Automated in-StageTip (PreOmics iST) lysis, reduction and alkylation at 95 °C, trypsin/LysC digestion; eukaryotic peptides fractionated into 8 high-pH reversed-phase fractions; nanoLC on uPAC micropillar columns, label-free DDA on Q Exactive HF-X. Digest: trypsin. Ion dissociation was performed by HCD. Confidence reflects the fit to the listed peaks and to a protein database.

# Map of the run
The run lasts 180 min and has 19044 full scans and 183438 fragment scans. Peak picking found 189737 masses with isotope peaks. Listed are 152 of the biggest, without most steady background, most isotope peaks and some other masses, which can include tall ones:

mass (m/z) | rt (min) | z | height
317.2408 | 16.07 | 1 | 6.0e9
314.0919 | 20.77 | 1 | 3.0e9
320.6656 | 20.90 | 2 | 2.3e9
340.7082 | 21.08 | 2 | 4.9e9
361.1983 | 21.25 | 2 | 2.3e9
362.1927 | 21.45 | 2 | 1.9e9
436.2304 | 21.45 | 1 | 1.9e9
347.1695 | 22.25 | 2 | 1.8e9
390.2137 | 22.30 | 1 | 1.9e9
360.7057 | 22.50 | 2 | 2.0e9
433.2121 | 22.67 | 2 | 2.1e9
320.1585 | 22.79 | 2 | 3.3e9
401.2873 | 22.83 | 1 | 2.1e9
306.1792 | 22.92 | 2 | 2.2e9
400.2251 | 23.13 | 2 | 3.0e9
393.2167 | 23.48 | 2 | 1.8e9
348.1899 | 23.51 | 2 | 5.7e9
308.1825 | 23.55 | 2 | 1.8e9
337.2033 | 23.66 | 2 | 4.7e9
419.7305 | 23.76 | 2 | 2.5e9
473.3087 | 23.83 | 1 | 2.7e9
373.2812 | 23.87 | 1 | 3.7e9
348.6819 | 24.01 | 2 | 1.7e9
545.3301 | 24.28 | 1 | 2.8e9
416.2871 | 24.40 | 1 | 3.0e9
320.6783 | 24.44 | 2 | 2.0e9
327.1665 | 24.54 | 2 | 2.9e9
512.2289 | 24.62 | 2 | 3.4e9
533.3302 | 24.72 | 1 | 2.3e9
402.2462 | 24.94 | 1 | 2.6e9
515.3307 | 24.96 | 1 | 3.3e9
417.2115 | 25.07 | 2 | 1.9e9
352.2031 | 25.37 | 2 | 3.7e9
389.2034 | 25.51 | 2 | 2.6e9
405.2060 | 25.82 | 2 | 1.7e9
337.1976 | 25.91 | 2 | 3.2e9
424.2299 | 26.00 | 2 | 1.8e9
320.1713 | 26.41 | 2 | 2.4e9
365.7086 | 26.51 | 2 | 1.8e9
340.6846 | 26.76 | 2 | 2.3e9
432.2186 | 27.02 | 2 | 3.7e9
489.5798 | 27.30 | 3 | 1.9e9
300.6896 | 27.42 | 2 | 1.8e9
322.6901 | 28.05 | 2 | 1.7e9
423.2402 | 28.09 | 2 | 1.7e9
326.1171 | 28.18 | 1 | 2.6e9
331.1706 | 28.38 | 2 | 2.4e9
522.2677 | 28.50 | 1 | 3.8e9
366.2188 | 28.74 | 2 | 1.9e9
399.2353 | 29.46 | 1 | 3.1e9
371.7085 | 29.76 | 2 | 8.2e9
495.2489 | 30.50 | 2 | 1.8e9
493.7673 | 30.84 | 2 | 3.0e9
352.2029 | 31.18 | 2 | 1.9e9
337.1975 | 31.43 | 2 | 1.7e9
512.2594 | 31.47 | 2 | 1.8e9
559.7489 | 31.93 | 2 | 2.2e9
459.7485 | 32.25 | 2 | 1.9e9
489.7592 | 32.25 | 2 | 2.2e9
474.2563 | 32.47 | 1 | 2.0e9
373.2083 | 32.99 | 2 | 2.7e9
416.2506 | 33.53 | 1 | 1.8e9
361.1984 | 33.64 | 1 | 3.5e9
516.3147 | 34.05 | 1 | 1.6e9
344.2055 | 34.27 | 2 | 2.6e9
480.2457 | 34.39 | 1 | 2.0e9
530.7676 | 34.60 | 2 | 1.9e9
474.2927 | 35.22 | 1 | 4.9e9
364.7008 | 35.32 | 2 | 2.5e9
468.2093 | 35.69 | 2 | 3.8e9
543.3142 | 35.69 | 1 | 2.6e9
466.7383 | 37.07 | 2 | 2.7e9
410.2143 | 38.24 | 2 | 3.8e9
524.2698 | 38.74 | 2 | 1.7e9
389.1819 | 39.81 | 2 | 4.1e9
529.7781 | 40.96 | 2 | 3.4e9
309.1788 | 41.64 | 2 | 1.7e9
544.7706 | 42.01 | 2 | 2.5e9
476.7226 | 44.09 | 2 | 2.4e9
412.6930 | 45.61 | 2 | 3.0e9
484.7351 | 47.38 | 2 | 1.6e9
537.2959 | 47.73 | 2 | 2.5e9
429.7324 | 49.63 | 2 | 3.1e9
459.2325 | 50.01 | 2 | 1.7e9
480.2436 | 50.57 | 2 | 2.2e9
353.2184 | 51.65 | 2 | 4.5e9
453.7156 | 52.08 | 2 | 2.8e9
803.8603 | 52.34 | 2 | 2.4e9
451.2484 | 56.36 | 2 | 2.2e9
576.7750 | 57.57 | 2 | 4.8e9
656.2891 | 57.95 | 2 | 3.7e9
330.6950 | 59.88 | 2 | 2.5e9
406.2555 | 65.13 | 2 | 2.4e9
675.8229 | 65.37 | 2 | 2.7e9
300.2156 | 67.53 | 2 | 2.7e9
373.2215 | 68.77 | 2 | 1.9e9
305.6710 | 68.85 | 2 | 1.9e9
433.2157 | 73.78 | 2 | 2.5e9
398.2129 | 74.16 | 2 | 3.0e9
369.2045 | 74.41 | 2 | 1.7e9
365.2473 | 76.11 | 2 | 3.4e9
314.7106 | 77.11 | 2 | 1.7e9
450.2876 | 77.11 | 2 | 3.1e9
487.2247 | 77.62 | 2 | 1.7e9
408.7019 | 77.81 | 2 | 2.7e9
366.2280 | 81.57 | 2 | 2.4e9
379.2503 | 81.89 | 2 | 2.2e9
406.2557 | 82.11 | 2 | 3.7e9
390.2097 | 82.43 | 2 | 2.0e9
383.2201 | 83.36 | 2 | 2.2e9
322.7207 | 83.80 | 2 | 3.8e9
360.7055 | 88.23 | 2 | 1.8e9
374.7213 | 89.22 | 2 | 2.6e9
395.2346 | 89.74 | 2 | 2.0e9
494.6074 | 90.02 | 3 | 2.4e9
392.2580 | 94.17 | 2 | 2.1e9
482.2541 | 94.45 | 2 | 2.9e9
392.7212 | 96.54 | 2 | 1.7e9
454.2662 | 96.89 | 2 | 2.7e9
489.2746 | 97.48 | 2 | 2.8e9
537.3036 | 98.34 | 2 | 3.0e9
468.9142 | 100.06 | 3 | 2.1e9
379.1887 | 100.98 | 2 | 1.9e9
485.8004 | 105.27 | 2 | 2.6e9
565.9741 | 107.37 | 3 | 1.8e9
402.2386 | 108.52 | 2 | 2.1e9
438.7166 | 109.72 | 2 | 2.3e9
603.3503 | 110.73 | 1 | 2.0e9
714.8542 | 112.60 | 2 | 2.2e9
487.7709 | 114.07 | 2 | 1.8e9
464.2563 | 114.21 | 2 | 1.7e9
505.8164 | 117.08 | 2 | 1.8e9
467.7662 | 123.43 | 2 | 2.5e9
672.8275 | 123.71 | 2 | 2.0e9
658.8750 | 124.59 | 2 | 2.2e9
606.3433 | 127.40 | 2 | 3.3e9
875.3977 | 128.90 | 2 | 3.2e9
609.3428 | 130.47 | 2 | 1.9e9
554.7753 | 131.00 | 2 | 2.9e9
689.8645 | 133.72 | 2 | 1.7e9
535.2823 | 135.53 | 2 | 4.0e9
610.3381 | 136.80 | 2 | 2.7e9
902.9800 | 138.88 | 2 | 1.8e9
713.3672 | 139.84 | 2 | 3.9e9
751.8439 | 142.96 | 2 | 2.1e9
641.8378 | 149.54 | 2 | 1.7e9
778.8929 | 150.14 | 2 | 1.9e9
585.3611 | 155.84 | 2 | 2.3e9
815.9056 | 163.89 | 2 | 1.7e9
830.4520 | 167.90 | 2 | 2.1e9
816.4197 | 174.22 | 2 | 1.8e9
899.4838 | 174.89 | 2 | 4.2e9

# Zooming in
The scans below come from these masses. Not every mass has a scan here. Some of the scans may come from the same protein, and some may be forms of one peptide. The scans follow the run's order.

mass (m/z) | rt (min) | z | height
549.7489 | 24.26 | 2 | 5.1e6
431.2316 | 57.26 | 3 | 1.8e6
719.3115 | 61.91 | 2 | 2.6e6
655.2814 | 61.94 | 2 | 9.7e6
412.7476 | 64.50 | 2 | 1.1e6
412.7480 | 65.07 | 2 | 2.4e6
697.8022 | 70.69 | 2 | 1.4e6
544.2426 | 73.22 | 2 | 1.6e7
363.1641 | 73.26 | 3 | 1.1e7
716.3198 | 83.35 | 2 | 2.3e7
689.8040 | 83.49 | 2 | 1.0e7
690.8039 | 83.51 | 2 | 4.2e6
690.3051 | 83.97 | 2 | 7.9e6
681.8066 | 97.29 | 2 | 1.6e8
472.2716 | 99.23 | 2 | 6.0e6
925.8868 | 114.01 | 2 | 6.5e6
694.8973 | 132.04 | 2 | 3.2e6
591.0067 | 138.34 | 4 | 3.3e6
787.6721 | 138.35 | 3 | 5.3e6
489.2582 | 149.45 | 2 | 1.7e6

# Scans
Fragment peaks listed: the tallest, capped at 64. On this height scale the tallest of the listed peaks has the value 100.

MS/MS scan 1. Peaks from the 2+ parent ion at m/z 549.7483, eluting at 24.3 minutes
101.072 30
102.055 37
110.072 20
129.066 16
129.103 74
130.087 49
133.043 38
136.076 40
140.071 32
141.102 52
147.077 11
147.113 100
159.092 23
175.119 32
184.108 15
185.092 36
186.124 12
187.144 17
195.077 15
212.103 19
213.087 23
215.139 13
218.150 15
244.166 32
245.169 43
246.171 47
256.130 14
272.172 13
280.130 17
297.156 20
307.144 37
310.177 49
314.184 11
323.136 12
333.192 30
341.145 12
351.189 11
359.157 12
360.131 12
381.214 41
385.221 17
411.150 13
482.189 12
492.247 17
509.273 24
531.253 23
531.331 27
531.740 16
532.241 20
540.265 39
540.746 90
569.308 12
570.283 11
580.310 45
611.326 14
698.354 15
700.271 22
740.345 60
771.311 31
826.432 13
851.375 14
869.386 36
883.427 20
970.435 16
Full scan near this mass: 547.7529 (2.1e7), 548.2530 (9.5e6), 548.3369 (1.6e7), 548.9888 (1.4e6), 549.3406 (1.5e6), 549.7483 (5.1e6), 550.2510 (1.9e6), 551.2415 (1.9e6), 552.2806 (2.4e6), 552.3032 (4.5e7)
Potential peptides: {"QTEC(cam)AQAYK": 0.99}
Source protein: N-alpha-acetyltransferase 15, NatA auxiliary subunit (NAA15, F1NVR6)
Fragment assignments: 101.072 is a1; 102.055 is imm E; 129.103 is y1-H2O; 130.087 is y1-NH3; 133.043 is imm C(cam); 136.076 is imm Y; 147.113 is y1; 212.103 is b2-H2O; 213.087 is b2-NH3; 310.177 is y2; 341.145 is b3-H2O; 359.157 is b3; 381.214 is y3; 492.247 is y4-NH3; 509.273 is y4; 540.746 is prec-H2O^2; 580.310 is y5; 700.271 is b6-H2O; 740.345 is y6; 771.311 is b7-H2O; 851.375 is y7-H2O; 869.386 is y7; 970.435 is y8

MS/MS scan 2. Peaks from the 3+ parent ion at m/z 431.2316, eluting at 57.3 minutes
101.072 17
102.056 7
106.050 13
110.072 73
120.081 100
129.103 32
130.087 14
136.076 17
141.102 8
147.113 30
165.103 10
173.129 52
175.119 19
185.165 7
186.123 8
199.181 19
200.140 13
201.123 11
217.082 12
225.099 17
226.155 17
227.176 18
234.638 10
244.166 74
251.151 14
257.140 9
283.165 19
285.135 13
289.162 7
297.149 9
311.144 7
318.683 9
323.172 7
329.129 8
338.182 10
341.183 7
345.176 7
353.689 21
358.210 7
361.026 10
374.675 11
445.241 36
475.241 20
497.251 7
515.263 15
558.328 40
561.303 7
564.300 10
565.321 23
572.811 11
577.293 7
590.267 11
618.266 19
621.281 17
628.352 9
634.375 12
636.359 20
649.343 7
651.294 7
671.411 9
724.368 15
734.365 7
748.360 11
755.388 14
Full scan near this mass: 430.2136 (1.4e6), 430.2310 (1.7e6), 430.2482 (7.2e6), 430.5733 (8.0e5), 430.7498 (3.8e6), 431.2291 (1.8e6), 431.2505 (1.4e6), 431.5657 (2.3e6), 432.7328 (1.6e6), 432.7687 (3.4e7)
Potential peptides: {"FC(cam)K(cam)QILSNPK": 0.70, "anything else": 0.30}
Source protein: N-alpha-acetyltransferase 15, NatA auxiliary subunit (NAA15, F1NVR6), if the peptide is right
Fragment assignments: 101.072 is imm Q; 120.081 is imm F; 129.103 is y1-H2O; 130.087 is y1-NH3; 147.113 is y1; 226.155 is y2-H2O; 244.166 is y2; 311.144 is b4^2; 341.183 is y3-NH3; 358.210 is y3; 445.241 is y4; 558.328 is y5; 564.300 is y9-NH3^2; 572.811 is y9^2; 621.281 is b4; 671.411 is y6; 734.365 is b5

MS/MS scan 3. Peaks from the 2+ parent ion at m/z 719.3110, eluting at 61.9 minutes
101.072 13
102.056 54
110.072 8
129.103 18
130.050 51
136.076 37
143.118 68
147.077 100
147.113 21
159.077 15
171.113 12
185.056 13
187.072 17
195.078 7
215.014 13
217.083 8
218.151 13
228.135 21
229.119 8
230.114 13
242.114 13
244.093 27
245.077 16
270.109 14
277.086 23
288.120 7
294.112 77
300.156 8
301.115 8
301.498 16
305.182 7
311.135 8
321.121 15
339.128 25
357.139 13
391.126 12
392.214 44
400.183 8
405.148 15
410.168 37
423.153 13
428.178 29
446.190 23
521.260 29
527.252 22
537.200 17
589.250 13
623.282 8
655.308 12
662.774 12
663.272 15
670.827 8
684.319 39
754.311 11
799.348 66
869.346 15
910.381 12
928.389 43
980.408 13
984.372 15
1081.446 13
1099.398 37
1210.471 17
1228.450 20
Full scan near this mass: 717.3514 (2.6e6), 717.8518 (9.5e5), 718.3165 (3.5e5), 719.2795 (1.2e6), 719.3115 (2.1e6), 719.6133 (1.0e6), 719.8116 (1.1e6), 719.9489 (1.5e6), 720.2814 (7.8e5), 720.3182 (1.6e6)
Potential peptides: {"EGTSAVENLNEM(ox)Q": 0.99}
Source protein: N-alpha-acetyltransferase 15, NatA auxiliary subunit (NAA15, F1NVR6)
Fragment assignments: 101.072 is imm Q; 102.056 is a1; 130.050 is y1-NH3; 147.077 is y1; 159.077 is a2; 187.072 is b2; 230.114 is y2-CH4SO; 270.109 is b3-H2O; 277.086 is y2-NH3; 288.120 is b3; 294.112 is y2; 300.156 is internal-AVE; 357.139 is b4-H2O; 391.126 is internal-NEM(ox); 405.148 is y3-H2O; 423.153 is y3; 428.178 is b5-H2O; 446.190 is b5; 527.252 is b6-H2O; 537.200 is y4

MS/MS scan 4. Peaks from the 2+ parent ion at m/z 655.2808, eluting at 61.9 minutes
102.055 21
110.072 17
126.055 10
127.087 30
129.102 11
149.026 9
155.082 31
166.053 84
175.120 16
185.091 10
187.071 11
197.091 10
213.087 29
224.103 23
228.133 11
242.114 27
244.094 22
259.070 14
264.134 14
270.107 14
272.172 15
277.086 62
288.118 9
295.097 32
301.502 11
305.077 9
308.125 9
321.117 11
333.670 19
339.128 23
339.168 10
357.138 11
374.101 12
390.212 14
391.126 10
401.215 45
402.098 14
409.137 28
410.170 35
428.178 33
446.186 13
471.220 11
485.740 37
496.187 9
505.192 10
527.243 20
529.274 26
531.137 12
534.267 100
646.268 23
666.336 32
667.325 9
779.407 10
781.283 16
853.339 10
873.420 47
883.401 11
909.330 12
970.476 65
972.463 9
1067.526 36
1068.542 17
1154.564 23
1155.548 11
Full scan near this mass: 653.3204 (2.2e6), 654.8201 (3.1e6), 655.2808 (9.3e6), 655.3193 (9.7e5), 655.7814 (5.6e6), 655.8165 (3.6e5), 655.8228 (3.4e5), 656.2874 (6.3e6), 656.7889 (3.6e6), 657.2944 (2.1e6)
Against scan 3, the neutral mass is about 128.06 Da lighter. Recurring here: that scan's b2, b3 and b5. Moved by the same mass: scan 3's y2 to 166.053 (y1 here), y3 to 295.097 (y2 here), y4 to 409.137 (y3 here).
Potential peptides: {"EGTSAVENLNEM(ox)": 0.99}
Source protein: N-alpha-acetyltransferase 15, NatA auxiliary subunit (NAA15, F1NVR6)
Fragment assignments: 102.055 is a1; 166.053 is y1; 187.071 is b2; 270.107 is b3-H2O; 277.086 is y2-H2O; 288.118 is b3; 295.097 is y2; 357.138 is b4-H2O; 391.126 is y3-H2O; 409.137 is y3; 428.178 is b5-H2O; 446.186 is b5; 471.220 is internal-ENLN; 505.192 is y4-NH3; 527.243 is b6-H2O; 646.268 is prec-H2O^2; 883.401 is b9-H2O

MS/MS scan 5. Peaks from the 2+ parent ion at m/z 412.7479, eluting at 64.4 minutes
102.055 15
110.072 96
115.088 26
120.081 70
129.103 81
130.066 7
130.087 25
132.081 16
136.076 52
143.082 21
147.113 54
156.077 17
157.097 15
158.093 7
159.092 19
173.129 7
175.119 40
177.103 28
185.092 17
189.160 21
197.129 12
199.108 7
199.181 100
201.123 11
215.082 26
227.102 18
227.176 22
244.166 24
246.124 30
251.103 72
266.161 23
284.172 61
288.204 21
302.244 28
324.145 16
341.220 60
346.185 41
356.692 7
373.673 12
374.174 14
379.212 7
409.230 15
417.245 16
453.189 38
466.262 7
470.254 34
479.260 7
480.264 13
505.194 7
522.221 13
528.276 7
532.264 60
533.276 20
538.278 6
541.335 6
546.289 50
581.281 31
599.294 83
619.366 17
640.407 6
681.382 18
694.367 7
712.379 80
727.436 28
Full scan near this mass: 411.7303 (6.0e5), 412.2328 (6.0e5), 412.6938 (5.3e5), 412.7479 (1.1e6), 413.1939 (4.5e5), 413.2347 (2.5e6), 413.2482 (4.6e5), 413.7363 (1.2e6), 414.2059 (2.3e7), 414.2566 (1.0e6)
Potential peptides: {"PSVSLPPK": 0.90}
Source protein: N-alpha-acetyltransferase 15, NatA auxiliary subunit (NAA15, F1NVR6)
Fragment assignments: 129.103 is y1-H2O; 130.087 is y1-NH3; 147.113 is y1; 157.097 is a2; 185.092 is b2; 244.166 is y2; 341.220 is y3; 466.262 is b5-H2O; 541.335 is y5; 640.407 is y6; 727.436 is y7

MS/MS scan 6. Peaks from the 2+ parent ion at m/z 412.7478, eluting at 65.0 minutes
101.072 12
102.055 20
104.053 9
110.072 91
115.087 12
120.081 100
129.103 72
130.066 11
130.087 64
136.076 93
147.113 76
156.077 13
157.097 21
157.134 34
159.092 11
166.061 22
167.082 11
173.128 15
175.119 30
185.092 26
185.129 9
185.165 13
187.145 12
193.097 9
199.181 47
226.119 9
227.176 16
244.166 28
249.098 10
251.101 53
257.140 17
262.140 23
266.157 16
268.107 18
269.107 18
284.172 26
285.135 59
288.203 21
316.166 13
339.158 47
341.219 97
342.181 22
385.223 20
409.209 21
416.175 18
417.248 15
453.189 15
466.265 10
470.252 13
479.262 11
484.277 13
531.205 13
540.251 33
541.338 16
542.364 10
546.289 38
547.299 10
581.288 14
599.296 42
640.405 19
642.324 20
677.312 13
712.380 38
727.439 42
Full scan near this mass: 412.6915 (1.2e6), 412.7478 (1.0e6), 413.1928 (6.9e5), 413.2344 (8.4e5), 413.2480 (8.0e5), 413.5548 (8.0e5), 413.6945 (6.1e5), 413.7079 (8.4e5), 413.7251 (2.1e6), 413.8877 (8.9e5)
Same precursor as scan 5. Recurring here: scan 5's b2, y1, y2, y3, y5, y6 and y7.
Potential peptides: {"PSVSLPPK": 0.99}
Source protein: N-alpha-acetyltransferase 15, NatA auxiliary subunit (NAA15, F1NVR6)
Fragment assignments: 129.103 is y1-H2O; 130.087 is y1-NH3; 147.113 is y1; 157.097 is a2; 167.082 is b2-H2O; 185.092 is b2; 244.166 is y2; 341.219 is y3; 466.265 is b5-H2O; 484.277 is b5; 541.338 is y5; 640.405 is y6; 727.439 is y7

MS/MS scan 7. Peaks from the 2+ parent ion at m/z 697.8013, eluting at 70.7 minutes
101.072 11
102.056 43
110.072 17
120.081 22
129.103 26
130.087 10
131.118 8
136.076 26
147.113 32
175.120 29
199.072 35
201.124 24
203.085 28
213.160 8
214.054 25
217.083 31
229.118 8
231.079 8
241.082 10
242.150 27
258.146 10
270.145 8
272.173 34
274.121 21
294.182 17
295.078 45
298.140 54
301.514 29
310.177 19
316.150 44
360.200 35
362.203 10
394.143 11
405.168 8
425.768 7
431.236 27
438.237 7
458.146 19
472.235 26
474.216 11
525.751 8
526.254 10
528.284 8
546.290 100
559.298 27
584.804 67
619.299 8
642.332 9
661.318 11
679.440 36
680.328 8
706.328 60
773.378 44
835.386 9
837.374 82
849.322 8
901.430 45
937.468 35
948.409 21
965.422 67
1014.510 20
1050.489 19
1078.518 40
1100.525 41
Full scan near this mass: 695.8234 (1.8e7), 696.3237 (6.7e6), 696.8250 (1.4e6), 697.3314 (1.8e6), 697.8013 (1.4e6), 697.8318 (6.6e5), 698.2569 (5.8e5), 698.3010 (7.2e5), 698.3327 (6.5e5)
Potential peptides: {"M(ox)M(ox)YYLDPSSQK": 0.99}
Source protein: N-alpha-acetyltransferase 15, NatA auxiliary subunit (NAA15, F1NVR6)
Fragment assignments: 101.072 is imm Q; 129.103 is y1-H2O; 130.087 is y1-NH3; 136.076 is imm Y; 147.113 is y1; 231.079 is b2-CH4SO; 258.146 is y2-NH3; 295.078 is b2; 362.203 is y3; 394.143 is b3-CH4SO; 458.146 is b3; 528.284 is y5-H2O; 546.290 is y5; 661.318 is y6; 849.322 is b6; 937.468 is y8; 1100.525 is y9

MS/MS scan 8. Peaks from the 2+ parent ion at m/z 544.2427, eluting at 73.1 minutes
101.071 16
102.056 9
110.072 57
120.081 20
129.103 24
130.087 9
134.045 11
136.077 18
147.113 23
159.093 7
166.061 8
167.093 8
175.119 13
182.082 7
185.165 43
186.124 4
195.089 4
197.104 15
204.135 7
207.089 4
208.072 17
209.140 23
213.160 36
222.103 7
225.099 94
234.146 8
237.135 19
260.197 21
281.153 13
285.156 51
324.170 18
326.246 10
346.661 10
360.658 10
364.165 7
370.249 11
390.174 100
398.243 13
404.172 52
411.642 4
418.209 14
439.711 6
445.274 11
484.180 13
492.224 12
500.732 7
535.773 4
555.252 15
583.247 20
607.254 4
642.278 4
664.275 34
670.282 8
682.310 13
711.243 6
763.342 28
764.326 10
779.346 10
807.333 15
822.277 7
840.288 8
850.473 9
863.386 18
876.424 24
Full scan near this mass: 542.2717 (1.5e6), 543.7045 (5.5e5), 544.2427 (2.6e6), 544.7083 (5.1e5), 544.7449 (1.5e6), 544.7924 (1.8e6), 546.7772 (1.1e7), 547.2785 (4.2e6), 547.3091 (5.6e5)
Potential peptides: {"SHVC(cam)WHVY": 0.98}
Source protein: N-alpha-acetyltransferase 15, NatA auxiliary subunit (NAA15, F1NVR6) (or a close relative)
Fragment assignments: 110.072 is imm H; 136.077 is imm Y; 159.093 is imm W; 182.082 is y1; 197.104 is a2; 207.089 is b2-H2O; 225.099 is b2; 281.153 is y2; 324.170 is b3; 404.172 is b6^2; 418.209 is y3; 484.180 is internal-C(cam)WH; 500.732 is y7^2; 583.247 is internal-HVC(cam)W; 670.282 is b5; 764.326 is y5; 779.346 is a6; 807.333 is b6; 863.386 is y6

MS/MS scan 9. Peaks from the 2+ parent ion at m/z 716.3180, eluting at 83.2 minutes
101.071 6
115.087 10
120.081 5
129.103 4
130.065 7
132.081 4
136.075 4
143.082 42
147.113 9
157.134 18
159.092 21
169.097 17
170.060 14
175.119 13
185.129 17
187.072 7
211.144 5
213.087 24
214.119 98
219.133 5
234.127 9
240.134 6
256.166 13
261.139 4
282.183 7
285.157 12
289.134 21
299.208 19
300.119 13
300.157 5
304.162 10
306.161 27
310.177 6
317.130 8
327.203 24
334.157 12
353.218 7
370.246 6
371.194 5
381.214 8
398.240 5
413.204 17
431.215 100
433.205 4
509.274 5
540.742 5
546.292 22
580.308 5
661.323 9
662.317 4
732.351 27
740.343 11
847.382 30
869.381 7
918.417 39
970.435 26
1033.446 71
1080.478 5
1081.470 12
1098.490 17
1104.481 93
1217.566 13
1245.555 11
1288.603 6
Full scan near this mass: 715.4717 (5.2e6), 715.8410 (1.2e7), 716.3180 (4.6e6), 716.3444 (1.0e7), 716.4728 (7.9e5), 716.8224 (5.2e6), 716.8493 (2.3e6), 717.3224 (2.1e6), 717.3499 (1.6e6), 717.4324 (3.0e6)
Against scan 1, this peptide measures about 333.14 Da heavier. The peaks in common include that scan's y1, y2, y3, y4, y5, y6, y7 and y8.
Potential peptides: {"WFQTEC(cam)AQAYK": 0.99}
Source protein: N-alpha-acetyltransferase 15, NatA auxiliary subunit (NAA15, F1NVR6)
Fragment assignments: 101.071 is imm Q; 120.081 is imm F; 129.103 is y1-H2O; 136.075 is imm Y; 147.113 is y1; 159.092 is imm W; 306.161 is a2; 310.177 is y2; 334.157 is b2; 381.214 is y3; 509.274 is y4; 540.742 is y9-H2O^2; 580.308 is y5; 740.343 is y6; 869.381 is y7; 970.435 is y8; 1080.478 is y9-H2O; 1081.470 is y9-NH3; 1098.490 is y9; 1245.555 is y10

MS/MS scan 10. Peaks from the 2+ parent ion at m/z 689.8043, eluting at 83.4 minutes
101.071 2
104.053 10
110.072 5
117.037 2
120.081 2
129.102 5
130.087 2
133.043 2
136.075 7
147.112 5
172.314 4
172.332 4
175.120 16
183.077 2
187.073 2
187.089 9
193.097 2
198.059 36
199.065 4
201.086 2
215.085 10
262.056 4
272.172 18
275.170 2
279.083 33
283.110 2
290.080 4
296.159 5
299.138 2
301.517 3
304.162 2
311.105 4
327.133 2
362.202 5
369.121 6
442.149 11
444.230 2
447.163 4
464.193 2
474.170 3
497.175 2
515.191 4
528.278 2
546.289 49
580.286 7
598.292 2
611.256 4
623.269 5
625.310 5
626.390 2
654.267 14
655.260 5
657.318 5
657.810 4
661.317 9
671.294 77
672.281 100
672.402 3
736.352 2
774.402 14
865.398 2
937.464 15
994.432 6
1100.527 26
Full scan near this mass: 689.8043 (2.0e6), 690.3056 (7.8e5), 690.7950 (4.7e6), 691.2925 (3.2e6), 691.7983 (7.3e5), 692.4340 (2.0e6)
Compared with scan 7, the neutral mass is about 15.99 Da lighter. Recurring here: scan 7's y1, y3, y5, y6, y8 and y9. Moved by the same mass: scan 7's b2 to 279.083, b3 to 442.149.
Potential peptides: {"MM(ox)YYLDPSSQK": 0.65, "M(ox)MYYLDPSSQK": 0.35}
Positional isomers that this scan does not fully resolve.
Source protein: N-alpha-acetyltransferase 15, NatA auxiliary subunit (NAA15, F1NVR6)
Fragment assignments (first sequence): 101.071 is imm Q; 104.053 is imm M; 129.102 is y1-H2O; 130.087 is y1-NH3; 136.075 is imm Y; 147.112 is y1; 215.085 is b2-CH4SO; 275.170 is y2; 279.083 is b2; 362.202 is y3; 442.149 is b3; 474.170 is internal-M(ox)YY; 528.278 is y5-H2O; 546.289 is y5; 657.810 is prec-CH4SO^2; 661.317 is y6; 774.402 is y7; 937.464 is y8; 1100.527 is y9

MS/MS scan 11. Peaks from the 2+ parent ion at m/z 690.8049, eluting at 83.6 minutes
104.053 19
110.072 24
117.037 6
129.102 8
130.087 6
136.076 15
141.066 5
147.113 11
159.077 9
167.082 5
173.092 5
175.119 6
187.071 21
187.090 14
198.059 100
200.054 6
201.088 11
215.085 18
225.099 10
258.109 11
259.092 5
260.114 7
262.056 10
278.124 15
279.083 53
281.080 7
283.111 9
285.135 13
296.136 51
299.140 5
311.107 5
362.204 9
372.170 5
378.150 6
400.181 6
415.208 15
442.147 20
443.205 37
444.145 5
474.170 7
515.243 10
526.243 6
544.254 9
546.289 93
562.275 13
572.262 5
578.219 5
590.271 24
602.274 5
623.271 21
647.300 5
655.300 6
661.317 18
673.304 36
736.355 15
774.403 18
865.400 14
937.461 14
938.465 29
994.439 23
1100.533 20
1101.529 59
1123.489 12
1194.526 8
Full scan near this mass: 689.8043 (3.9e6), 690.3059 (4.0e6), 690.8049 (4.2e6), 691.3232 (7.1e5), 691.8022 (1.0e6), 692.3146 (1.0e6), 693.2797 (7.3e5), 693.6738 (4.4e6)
Potential peptides: {"MM(ox)YYLDPSSQK at M+2": 0.75, "M(ox)MYYLDPSSQK at M+2": 0.20}
Positional isomers that this scan does not fully resolve.
Source protein: N-alpha-acetyltransferase 15, NatA auxiliary subunit (NAA15, F1NVR6)
Fragment assignments (first sequence): 104.053 is imm M; 129.102 is y1-H2O; 130.087 is y1-NH3; 136.076 is imm Y; 147.113 is y1; 215.085 is b2-CH4SO; 279.083 is b2; 362.204 is y3; 378.150 is b3-CH4SO; 400.181 is internal-PSSQ; 442.147 is b3; 474.170 is internal-M(ox)YY; 546.289 is y5; 661.317 is y6; 774.403 is y7; 937.461 is y8; 938.465 is y8 M+1; 1100.533 is y9; 1101.529 is y9 M+1

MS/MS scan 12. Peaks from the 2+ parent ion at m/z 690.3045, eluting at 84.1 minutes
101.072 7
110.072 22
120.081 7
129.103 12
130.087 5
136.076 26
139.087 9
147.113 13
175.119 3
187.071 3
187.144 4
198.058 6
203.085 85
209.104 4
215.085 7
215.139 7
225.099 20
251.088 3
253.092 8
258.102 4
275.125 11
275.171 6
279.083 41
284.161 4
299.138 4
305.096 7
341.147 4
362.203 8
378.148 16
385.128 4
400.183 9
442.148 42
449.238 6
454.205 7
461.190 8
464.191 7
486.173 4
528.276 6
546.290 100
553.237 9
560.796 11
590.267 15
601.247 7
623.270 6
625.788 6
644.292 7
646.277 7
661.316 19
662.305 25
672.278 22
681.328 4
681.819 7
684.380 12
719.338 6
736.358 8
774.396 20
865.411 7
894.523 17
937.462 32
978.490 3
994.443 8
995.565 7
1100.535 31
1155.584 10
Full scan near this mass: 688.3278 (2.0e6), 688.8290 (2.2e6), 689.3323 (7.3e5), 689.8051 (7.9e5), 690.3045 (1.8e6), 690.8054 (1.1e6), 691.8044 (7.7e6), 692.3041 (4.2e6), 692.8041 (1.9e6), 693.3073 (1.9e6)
Potential peptides: {"M(ox)MYYLDPSSQK at M+1": 0.60, "MM(ox)YYLDPSSQK at M+1": 0.35}
Positional isomers that this scan does not fully resolve.
Source protein: N-alpha-acetyltransferase 15, NatA auxiliary subunit (NAA15, F1NVR6)
Fragment assignments (first sequence): 101.072 is imm Q; 129.103 is y1-H2O; 130.087 is y1-NH3; 136.076 is imm Y; 147.113 is y1; 215.085 is b2-CH4SO; 251.088 is a2; 275.171 is y2; 279.083 is b2; 362.203 is y3; 378.148 is b3-CH4SO; 400.183 is internal-PSSQ; 442.148 is b3; 449.238 is y4; 528.276 is y5-H2O; 546.290 is y5; 644.292 is y6-NH3; 661.316 is y6; 774.396 is y7; 937.462 is y8; 1100.535 is y9

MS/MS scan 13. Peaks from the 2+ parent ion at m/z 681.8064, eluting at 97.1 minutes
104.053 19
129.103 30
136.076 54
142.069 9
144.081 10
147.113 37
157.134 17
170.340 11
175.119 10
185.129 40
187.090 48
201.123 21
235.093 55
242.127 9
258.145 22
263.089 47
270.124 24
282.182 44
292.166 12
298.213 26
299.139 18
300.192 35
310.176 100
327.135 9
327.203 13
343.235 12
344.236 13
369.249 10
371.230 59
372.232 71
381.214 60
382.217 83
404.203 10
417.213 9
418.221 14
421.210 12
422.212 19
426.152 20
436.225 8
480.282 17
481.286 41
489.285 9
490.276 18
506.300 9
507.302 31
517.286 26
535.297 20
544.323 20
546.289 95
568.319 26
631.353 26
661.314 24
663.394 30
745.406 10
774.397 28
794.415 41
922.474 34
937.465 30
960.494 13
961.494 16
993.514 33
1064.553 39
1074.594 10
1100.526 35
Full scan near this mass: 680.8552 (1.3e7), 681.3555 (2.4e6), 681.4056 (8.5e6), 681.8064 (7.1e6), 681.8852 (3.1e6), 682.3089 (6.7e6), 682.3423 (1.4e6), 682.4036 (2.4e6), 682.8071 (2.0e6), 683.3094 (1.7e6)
Compared with scan 7, the neutral mass is about 31.99 Da lighter. The peaks in common include that scan's y1, y5, y6, y8 and y9. Moved by the same mass: that scan's b2 to 263.089, b3 to 426.152.
Potential peptides: {"MMYYLDPSSQK": 0.99}
Source protein: N-alpha-acetyltransferase 15, NatA auxiliary subunit (NAA15, F1NVR6)
Fragment assignments: 104.053 is imm M; 129.103 is y1-H2O; 136.076 is imm Y; 147.113 is y1; 235.093 is a2; 258.145 is y2-NH3; 263.089 is b2; 426.152 is b3; 546.289 is y5; 661.314 is y6; 774.397 is y7; 937.465 is y8; 1100.526 is y9

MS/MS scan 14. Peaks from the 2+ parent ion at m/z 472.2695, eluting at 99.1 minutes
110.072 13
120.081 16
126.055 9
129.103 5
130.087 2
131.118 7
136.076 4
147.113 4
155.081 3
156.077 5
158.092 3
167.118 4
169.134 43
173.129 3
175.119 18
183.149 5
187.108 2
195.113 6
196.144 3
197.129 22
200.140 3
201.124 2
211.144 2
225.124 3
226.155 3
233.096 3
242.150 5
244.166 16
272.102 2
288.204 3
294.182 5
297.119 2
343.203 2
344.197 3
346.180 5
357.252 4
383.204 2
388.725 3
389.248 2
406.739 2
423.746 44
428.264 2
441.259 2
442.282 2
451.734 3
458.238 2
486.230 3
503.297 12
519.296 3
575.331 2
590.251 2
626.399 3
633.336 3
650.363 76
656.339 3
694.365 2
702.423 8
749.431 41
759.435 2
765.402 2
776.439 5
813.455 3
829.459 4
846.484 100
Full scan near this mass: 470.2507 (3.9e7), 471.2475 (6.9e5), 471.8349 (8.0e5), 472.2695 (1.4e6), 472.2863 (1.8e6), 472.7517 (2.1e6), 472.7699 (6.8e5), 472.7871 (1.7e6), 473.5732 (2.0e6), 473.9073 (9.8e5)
Potential peptides: {"PPVFNTLR": 0.99}
Source protein: N-alpha-acetyltransferase 15, NatA auxiliary subunit (NAA15, F1NVR6)
Fragment assignments: 120.081 is imm F; 158.092 is y1-NH3; 167.118 is a2; 169.134 is internal-PV-CO; 175.119 is y1; 195.113 is b2; 197.129 is internal-PV; 288.204 is y2; 294.182 is b3; 344.197 is internal-PVF; 389.248 is y3; 423.746 is y7^2; 458.238 is internal-PVFN; 503.297 is y4; 633.336 is y5-NH3; 650.363 is y5; 656.339 is b6; 749.431 is y6; 829.459 is y7-NH3; 846.484 is y7

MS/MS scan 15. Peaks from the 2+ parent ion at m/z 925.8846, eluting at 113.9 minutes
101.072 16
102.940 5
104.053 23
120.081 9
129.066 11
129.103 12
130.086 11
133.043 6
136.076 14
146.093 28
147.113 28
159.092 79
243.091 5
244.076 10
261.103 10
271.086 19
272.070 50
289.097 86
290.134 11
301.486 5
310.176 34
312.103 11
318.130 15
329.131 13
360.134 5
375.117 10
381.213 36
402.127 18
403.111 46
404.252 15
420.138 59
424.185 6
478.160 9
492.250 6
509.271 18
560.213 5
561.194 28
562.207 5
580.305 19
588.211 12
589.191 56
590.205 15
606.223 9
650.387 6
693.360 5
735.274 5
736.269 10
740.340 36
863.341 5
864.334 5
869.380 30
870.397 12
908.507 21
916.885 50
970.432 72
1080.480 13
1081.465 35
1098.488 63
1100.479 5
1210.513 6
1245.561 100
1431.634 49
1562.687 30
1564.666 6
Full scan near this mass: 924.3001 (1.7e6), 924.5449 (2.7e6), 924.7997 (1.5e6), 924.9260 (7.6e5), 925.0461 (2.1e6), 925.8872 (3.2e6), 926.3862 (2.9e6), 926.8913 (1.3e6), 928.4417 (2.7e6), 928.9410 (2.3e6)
Compared with scan 9, this peptide measures about 419.13 Da heavier. The peaks in common include scan 9's y3, y4, y5, y6, y7, y8, y9 and y10.
Potential peptides: {"QC(cam)MWFQTEC(cam)AQAYK": 0.99}
Source protein: N-alpha-acetyltransferase 15, NatA auxiliary subunit (NAA15, F1NVR6)
Fragment assignments: 101.072 is a1; 104.053 is imm M; 120.081 is imm F; 129.103 is y1-H2O; 130.086 is y1-NH3; 133.043 is imm C(cam); 136.076 is imm Y; 147.113 is y1; 159.092 is imm W; 261.103 is a2; 271.086 is b2-H2O; 272.070 is b2-NH3; 289.097 is b2; 290.134 is internal-MW-CO; 310.176 is y2; 318.130 is internal-MW; 360.134 is internal-C(cam)AQ; 381.213 is y3; 402.127 is b3-H2O; 403.111 is b3-NH3; 420.138 is b3; 478.160 is internal-C(cam)MW; 492.250 is y4-NH3; 509.271 is y4; 580.305 is y5; 588.211 is b4-H2O; 589.191 is b4-NH3; 606.223 is b4; 735.274 is b5-H2O; 740.340 is y6; 863.341 is b6-H2O; 869.380 is y7; 916.885 is prec-H2O^2; 970.432 is y8; 1080.480 is y9-H2O; 1081.465 is y9-NH3; 1098.488 is y9; 1245.561 is y10; 1431.634 is y11; 1562.687 is y12

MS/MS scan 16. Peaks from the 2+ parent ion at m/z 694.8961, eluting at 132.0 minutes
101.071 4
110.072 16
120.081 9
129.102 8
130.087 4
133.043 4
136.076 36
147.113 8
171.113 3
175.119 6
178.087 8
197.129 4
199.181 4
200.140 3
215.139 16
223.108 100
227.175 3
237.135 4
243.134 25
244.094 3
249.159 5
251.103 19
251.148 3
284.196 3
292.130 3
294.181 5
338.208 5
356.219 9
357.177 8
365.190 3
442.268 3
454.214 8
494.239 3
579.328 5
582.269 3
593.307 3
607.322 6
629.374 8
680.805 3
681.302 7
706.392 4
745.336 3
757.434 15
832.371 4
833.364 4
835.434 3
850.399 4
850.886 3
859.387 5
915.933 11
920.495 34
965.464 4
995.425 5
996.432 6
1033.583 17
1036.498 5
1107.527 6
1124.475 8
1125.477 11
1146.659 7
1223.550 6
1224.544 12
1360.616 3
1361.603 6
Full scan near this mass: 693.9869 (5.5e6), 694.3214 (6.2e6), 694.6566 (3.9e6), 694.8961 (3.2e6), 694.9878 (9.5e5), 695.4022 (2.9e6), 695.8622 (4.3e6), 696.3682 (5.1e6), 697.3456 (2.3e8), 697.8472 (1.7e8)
Potential peptides: {"ELLLYQNQVLR": 0.99}
Source protein: N-alpha-acetyltransferase 15, NatA auxiliary subunit (NAA15, F1NVR6)
Fragment assignments: 101.071 is imm Q; 136.076 is imm Y; 175.119 is y1; 215.139 is a2; 243.134 is b2; 338.208 is b3-H2O; 356.219 is b3; 629.374 is y5; 757.434 is y6; 920.495 is y7; 1033.583 is y8; 1146.659 is y9

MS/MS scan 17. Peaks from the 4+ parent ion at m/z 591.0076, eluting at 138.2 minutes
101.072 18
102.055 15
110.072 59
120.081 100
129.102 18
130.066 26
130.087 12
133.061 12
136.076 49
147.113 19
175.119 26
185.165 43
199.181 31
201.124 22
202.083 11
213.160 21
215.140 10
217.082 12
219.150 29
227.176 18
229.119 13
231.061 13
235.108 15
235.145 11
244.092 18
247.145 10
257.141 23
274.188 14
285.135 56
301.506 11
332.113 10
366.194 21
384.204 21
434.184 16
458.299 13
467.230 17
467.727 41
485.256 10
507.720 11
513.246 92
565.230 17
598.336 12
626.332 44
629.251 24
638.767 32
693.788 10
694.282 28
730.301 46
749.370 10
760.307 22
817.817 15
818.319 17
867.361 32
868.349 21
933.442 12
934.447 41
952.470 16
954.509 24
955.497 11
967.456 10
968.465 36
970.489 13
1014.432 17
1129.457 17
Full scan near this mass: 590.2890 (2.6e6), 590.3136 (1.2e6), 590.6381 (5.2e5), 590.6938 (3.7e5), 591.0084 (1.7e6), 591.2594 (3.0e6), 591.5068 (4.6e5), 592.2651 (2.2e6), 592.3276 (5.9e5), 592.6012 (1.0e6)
Potential peptides: {"HFVEITDDQFDFHTYC(cam)MR": 0.99}
Source protein: N-alpha-acetyltransferase 15, NatA auxiliary subunit (NAA15, F1NVR6)
Fragment assignments: 101.072 is imm Q; 102.055 is imm E; 110.072 is imm H; 120.081 is imm F; 136.076 is imm Y; 175.119 is y1; 201.124 is internal-VE-CO; 215.140 is internal-IT; 217.082 is internal-TD; 219.150 is internal-FV-CO; 229.119 is internal-VE; 231.061 is internal-DD; 244.092 is internal-DQ; 247.145 is internal-FV; 257.141 is a2; 285.135 is b2; 366.194 is b3-H2O; 384.204 is b3; 434.184 is y6^2; 507.720 is y7^2; 513.246 is b4; 565.230 is y8^2; 598.336 is a5; 626.332 is b5; 629.251 is y4; 638.767 is y9^2; 693.788 is y10-H2O^2; 694.282 is y10-NH3^2; 730.301 is y5; 760.307 is y11^2; 817.817 is y12^2; 818.319 is y12^2 M+1; 867.361 is y6; 868.349 is y13^2; 1014.432 is y7; 1129.457 is y8

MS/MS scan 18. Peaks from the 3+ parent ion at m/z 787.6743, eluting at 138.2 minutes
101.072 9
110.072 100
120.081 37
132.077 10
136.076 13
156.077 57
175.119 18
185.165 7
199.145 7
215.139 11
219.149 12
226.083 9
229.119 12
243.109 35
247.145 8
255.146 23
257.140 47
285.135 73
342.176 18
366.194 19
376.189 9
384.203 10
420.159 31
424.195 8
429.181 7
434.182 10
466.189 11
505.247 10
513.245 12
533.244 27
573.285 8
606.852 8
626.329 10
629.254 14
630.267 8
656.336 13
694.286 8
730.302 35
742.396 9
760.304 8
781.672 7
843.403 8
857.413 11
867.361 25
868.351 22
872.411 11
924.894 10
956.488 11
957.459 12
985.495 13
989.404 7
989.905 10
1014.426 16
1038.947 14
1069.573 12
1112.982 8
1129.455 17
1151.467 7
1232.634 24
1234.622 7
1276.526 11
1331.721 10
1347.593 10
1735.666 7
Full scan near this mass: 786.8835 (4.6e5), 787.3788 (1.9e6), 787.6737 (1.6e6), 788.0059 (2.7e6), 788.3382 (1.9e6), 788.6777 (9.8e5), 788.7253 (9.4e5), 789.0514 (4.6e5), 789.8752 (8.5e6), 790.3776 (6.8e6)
Same neutral mass as scan 17, in a different charge state and at about the same time. The peaks in common include that scan's y4, y5, y6, y6^2, y7, y8, y11^2 and y13^2.
Potential peptides: {"HFVEITDDQFDFHTYC(cam)MR": 0.99}
Source protein: N-alpha-acetyltransferase 15, NatA auxiliary subunit (NAA15, F1NVR6)
Fragment assignments: 101.072 is imm Q; 110.072 is imm H; 120.081 is imm F; 136.076 is imm Y; 175.119 is y1; 215.139 is internal-IT; 219.149 is internal-FV-CO; 229.119 is internal-VE; 247.145 is internal-FV; 257.140 is a2; 285.135 is b2; 366.194 is b3-H2O; 376.189 is internal-FVE; 384.203 is b3; 434.182 is y6^2; 466.189 is y3; 513.245 is b4; 626.329 is b5; 629.254 is y4; 694.286 is y10-NH3^2; 730.302 is y5; 760.304 is y11^2; 781.672 is prec-H2O^3; 867.361 is y6; 868.351 is y13^2; 924.894 is y14^2; 989.404 is y15^2; 989.905 is y15^2 M+1; 1014.426 is y7; 1038.947 is y16^2; 1129.455 is y8; 1276.526 is y9; 1347.593 is b11; 1735.666 is y13

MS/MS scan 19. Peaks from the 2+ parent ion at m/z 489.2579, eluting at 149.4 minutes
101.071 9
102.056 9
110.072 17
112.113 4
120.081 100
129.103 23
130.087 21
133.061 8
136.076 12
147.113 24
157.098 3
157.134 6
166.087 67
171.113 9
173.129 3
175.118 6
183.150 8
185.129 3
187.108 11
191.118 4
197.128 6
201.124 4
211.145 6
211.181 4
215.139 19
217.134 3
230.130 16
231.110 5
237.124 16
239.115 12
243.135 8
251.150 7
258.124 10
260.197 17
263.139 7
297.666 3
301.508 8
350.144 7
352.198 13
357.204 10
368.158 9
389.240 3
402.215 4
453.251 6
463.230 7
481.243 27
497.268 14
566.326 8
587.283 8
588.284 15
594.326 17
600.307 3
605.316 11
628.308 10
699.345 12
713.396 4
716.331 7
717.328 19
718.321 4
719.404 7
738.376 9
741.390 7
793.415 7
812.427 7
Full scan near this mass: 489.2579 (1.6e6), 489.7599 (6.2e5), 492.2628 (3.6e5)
Potential peptides: {"IETHLFAF": 0.95}
Source protein: N-alpha-acetyltransferase 15, NatA auxiliary subunit (NAA15, F1NVR6)
Fragment assignments: 102.056 is imm E; 110.072 is imm H; 120.081 is imm F; 166.087 is y1; 215.139 is a2; 237.124 is y2; 239.115 is internal-TH; 243.135 is b2; 251.150 is internal-HL; 297.666 is b5^2; 350.144 is internal-ETH-H2O; 352.198 is internal-THL; 368.158 is internal-ETH; 463.230 is b4-H2O; 481.243 is b4; 566.326 is a5; 594.326 is b5; 713.396 is a6; 741.390 is b6; 812.427 is b7

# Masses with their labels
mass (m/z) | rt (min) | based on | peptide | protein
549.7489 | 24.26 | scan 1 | QTEC(cam)AQAYK | NAA15
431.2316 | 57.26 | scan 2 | FC(cam)K(cam)QILSNPK (uncertain) | NAA15, if the peptide is right
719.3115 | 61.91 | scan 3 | EGTSAVENLNEM(ox)Q | NAA15
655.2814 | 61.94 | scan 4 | EGTSAVENLNEM(ox) | NAA15
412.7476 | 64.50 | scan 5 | PSVSLPPK | NAA15
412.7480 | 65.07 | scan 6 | PSVSLPPK | NAA15
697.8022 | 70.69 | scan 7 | M(ox)M(ox)YYLDPSSQK | NAA15
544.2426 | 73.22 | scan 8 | SHVC(cam)WHVY | NAA15 (or a close relative)
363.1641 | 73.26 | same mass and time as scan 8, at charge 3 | SHVC(cam)WHVY | NAA15 (or a close relative)
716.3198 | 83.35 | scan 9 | WFQTEC(cam)AQAYK | NAA15
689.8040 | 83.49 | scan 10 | MM(ox)YYLDPSSQK (site uncertain) | NAA15
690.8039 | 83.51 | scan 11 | MM(ox)YYLDPSSQK at M+2 (site uncertain) | NAA15
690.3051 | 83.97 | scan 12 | M(ox)MYYLDPSSQK at M+1 (site uncertain) | NAA15
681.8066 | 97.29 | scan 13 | MMYYLDPSSQK | NAA15
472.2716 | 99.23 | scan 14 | PPVFNTLR | NAA15
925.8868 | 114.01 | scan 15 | QC(cam)MWFQTEC(cam)AQAYK | NAA15
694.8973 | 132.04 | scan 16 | ELLLYQNQVLR | NAA15
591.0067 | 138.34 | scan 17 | HFVEITDDQFDFHTYC(cam)MR | NAA15
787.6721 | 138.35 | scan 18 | HFVEITDDQFDFHTYC(cam)MR | NAA15
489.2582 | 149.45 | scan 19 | IETHLFAF | NAA15

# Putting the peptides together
- Scans 1, 3, 4, 5, 6, 7, 8, 9, 10, 11, 12, 13, 14, 15, 16, 17, 18 and 19: 12 peptides of N-alpha-acetyltransferase 15, NatA auxiliary subunit (NAA15, F1NVR6). These scans cover residues 2-9, 79-86, 191-201, 323-330, 471-496, 514-531, 672-679 and 770-780 of its 865 residues. 1 of the peptides could also come from a close relative. Scan 2 may belong here too.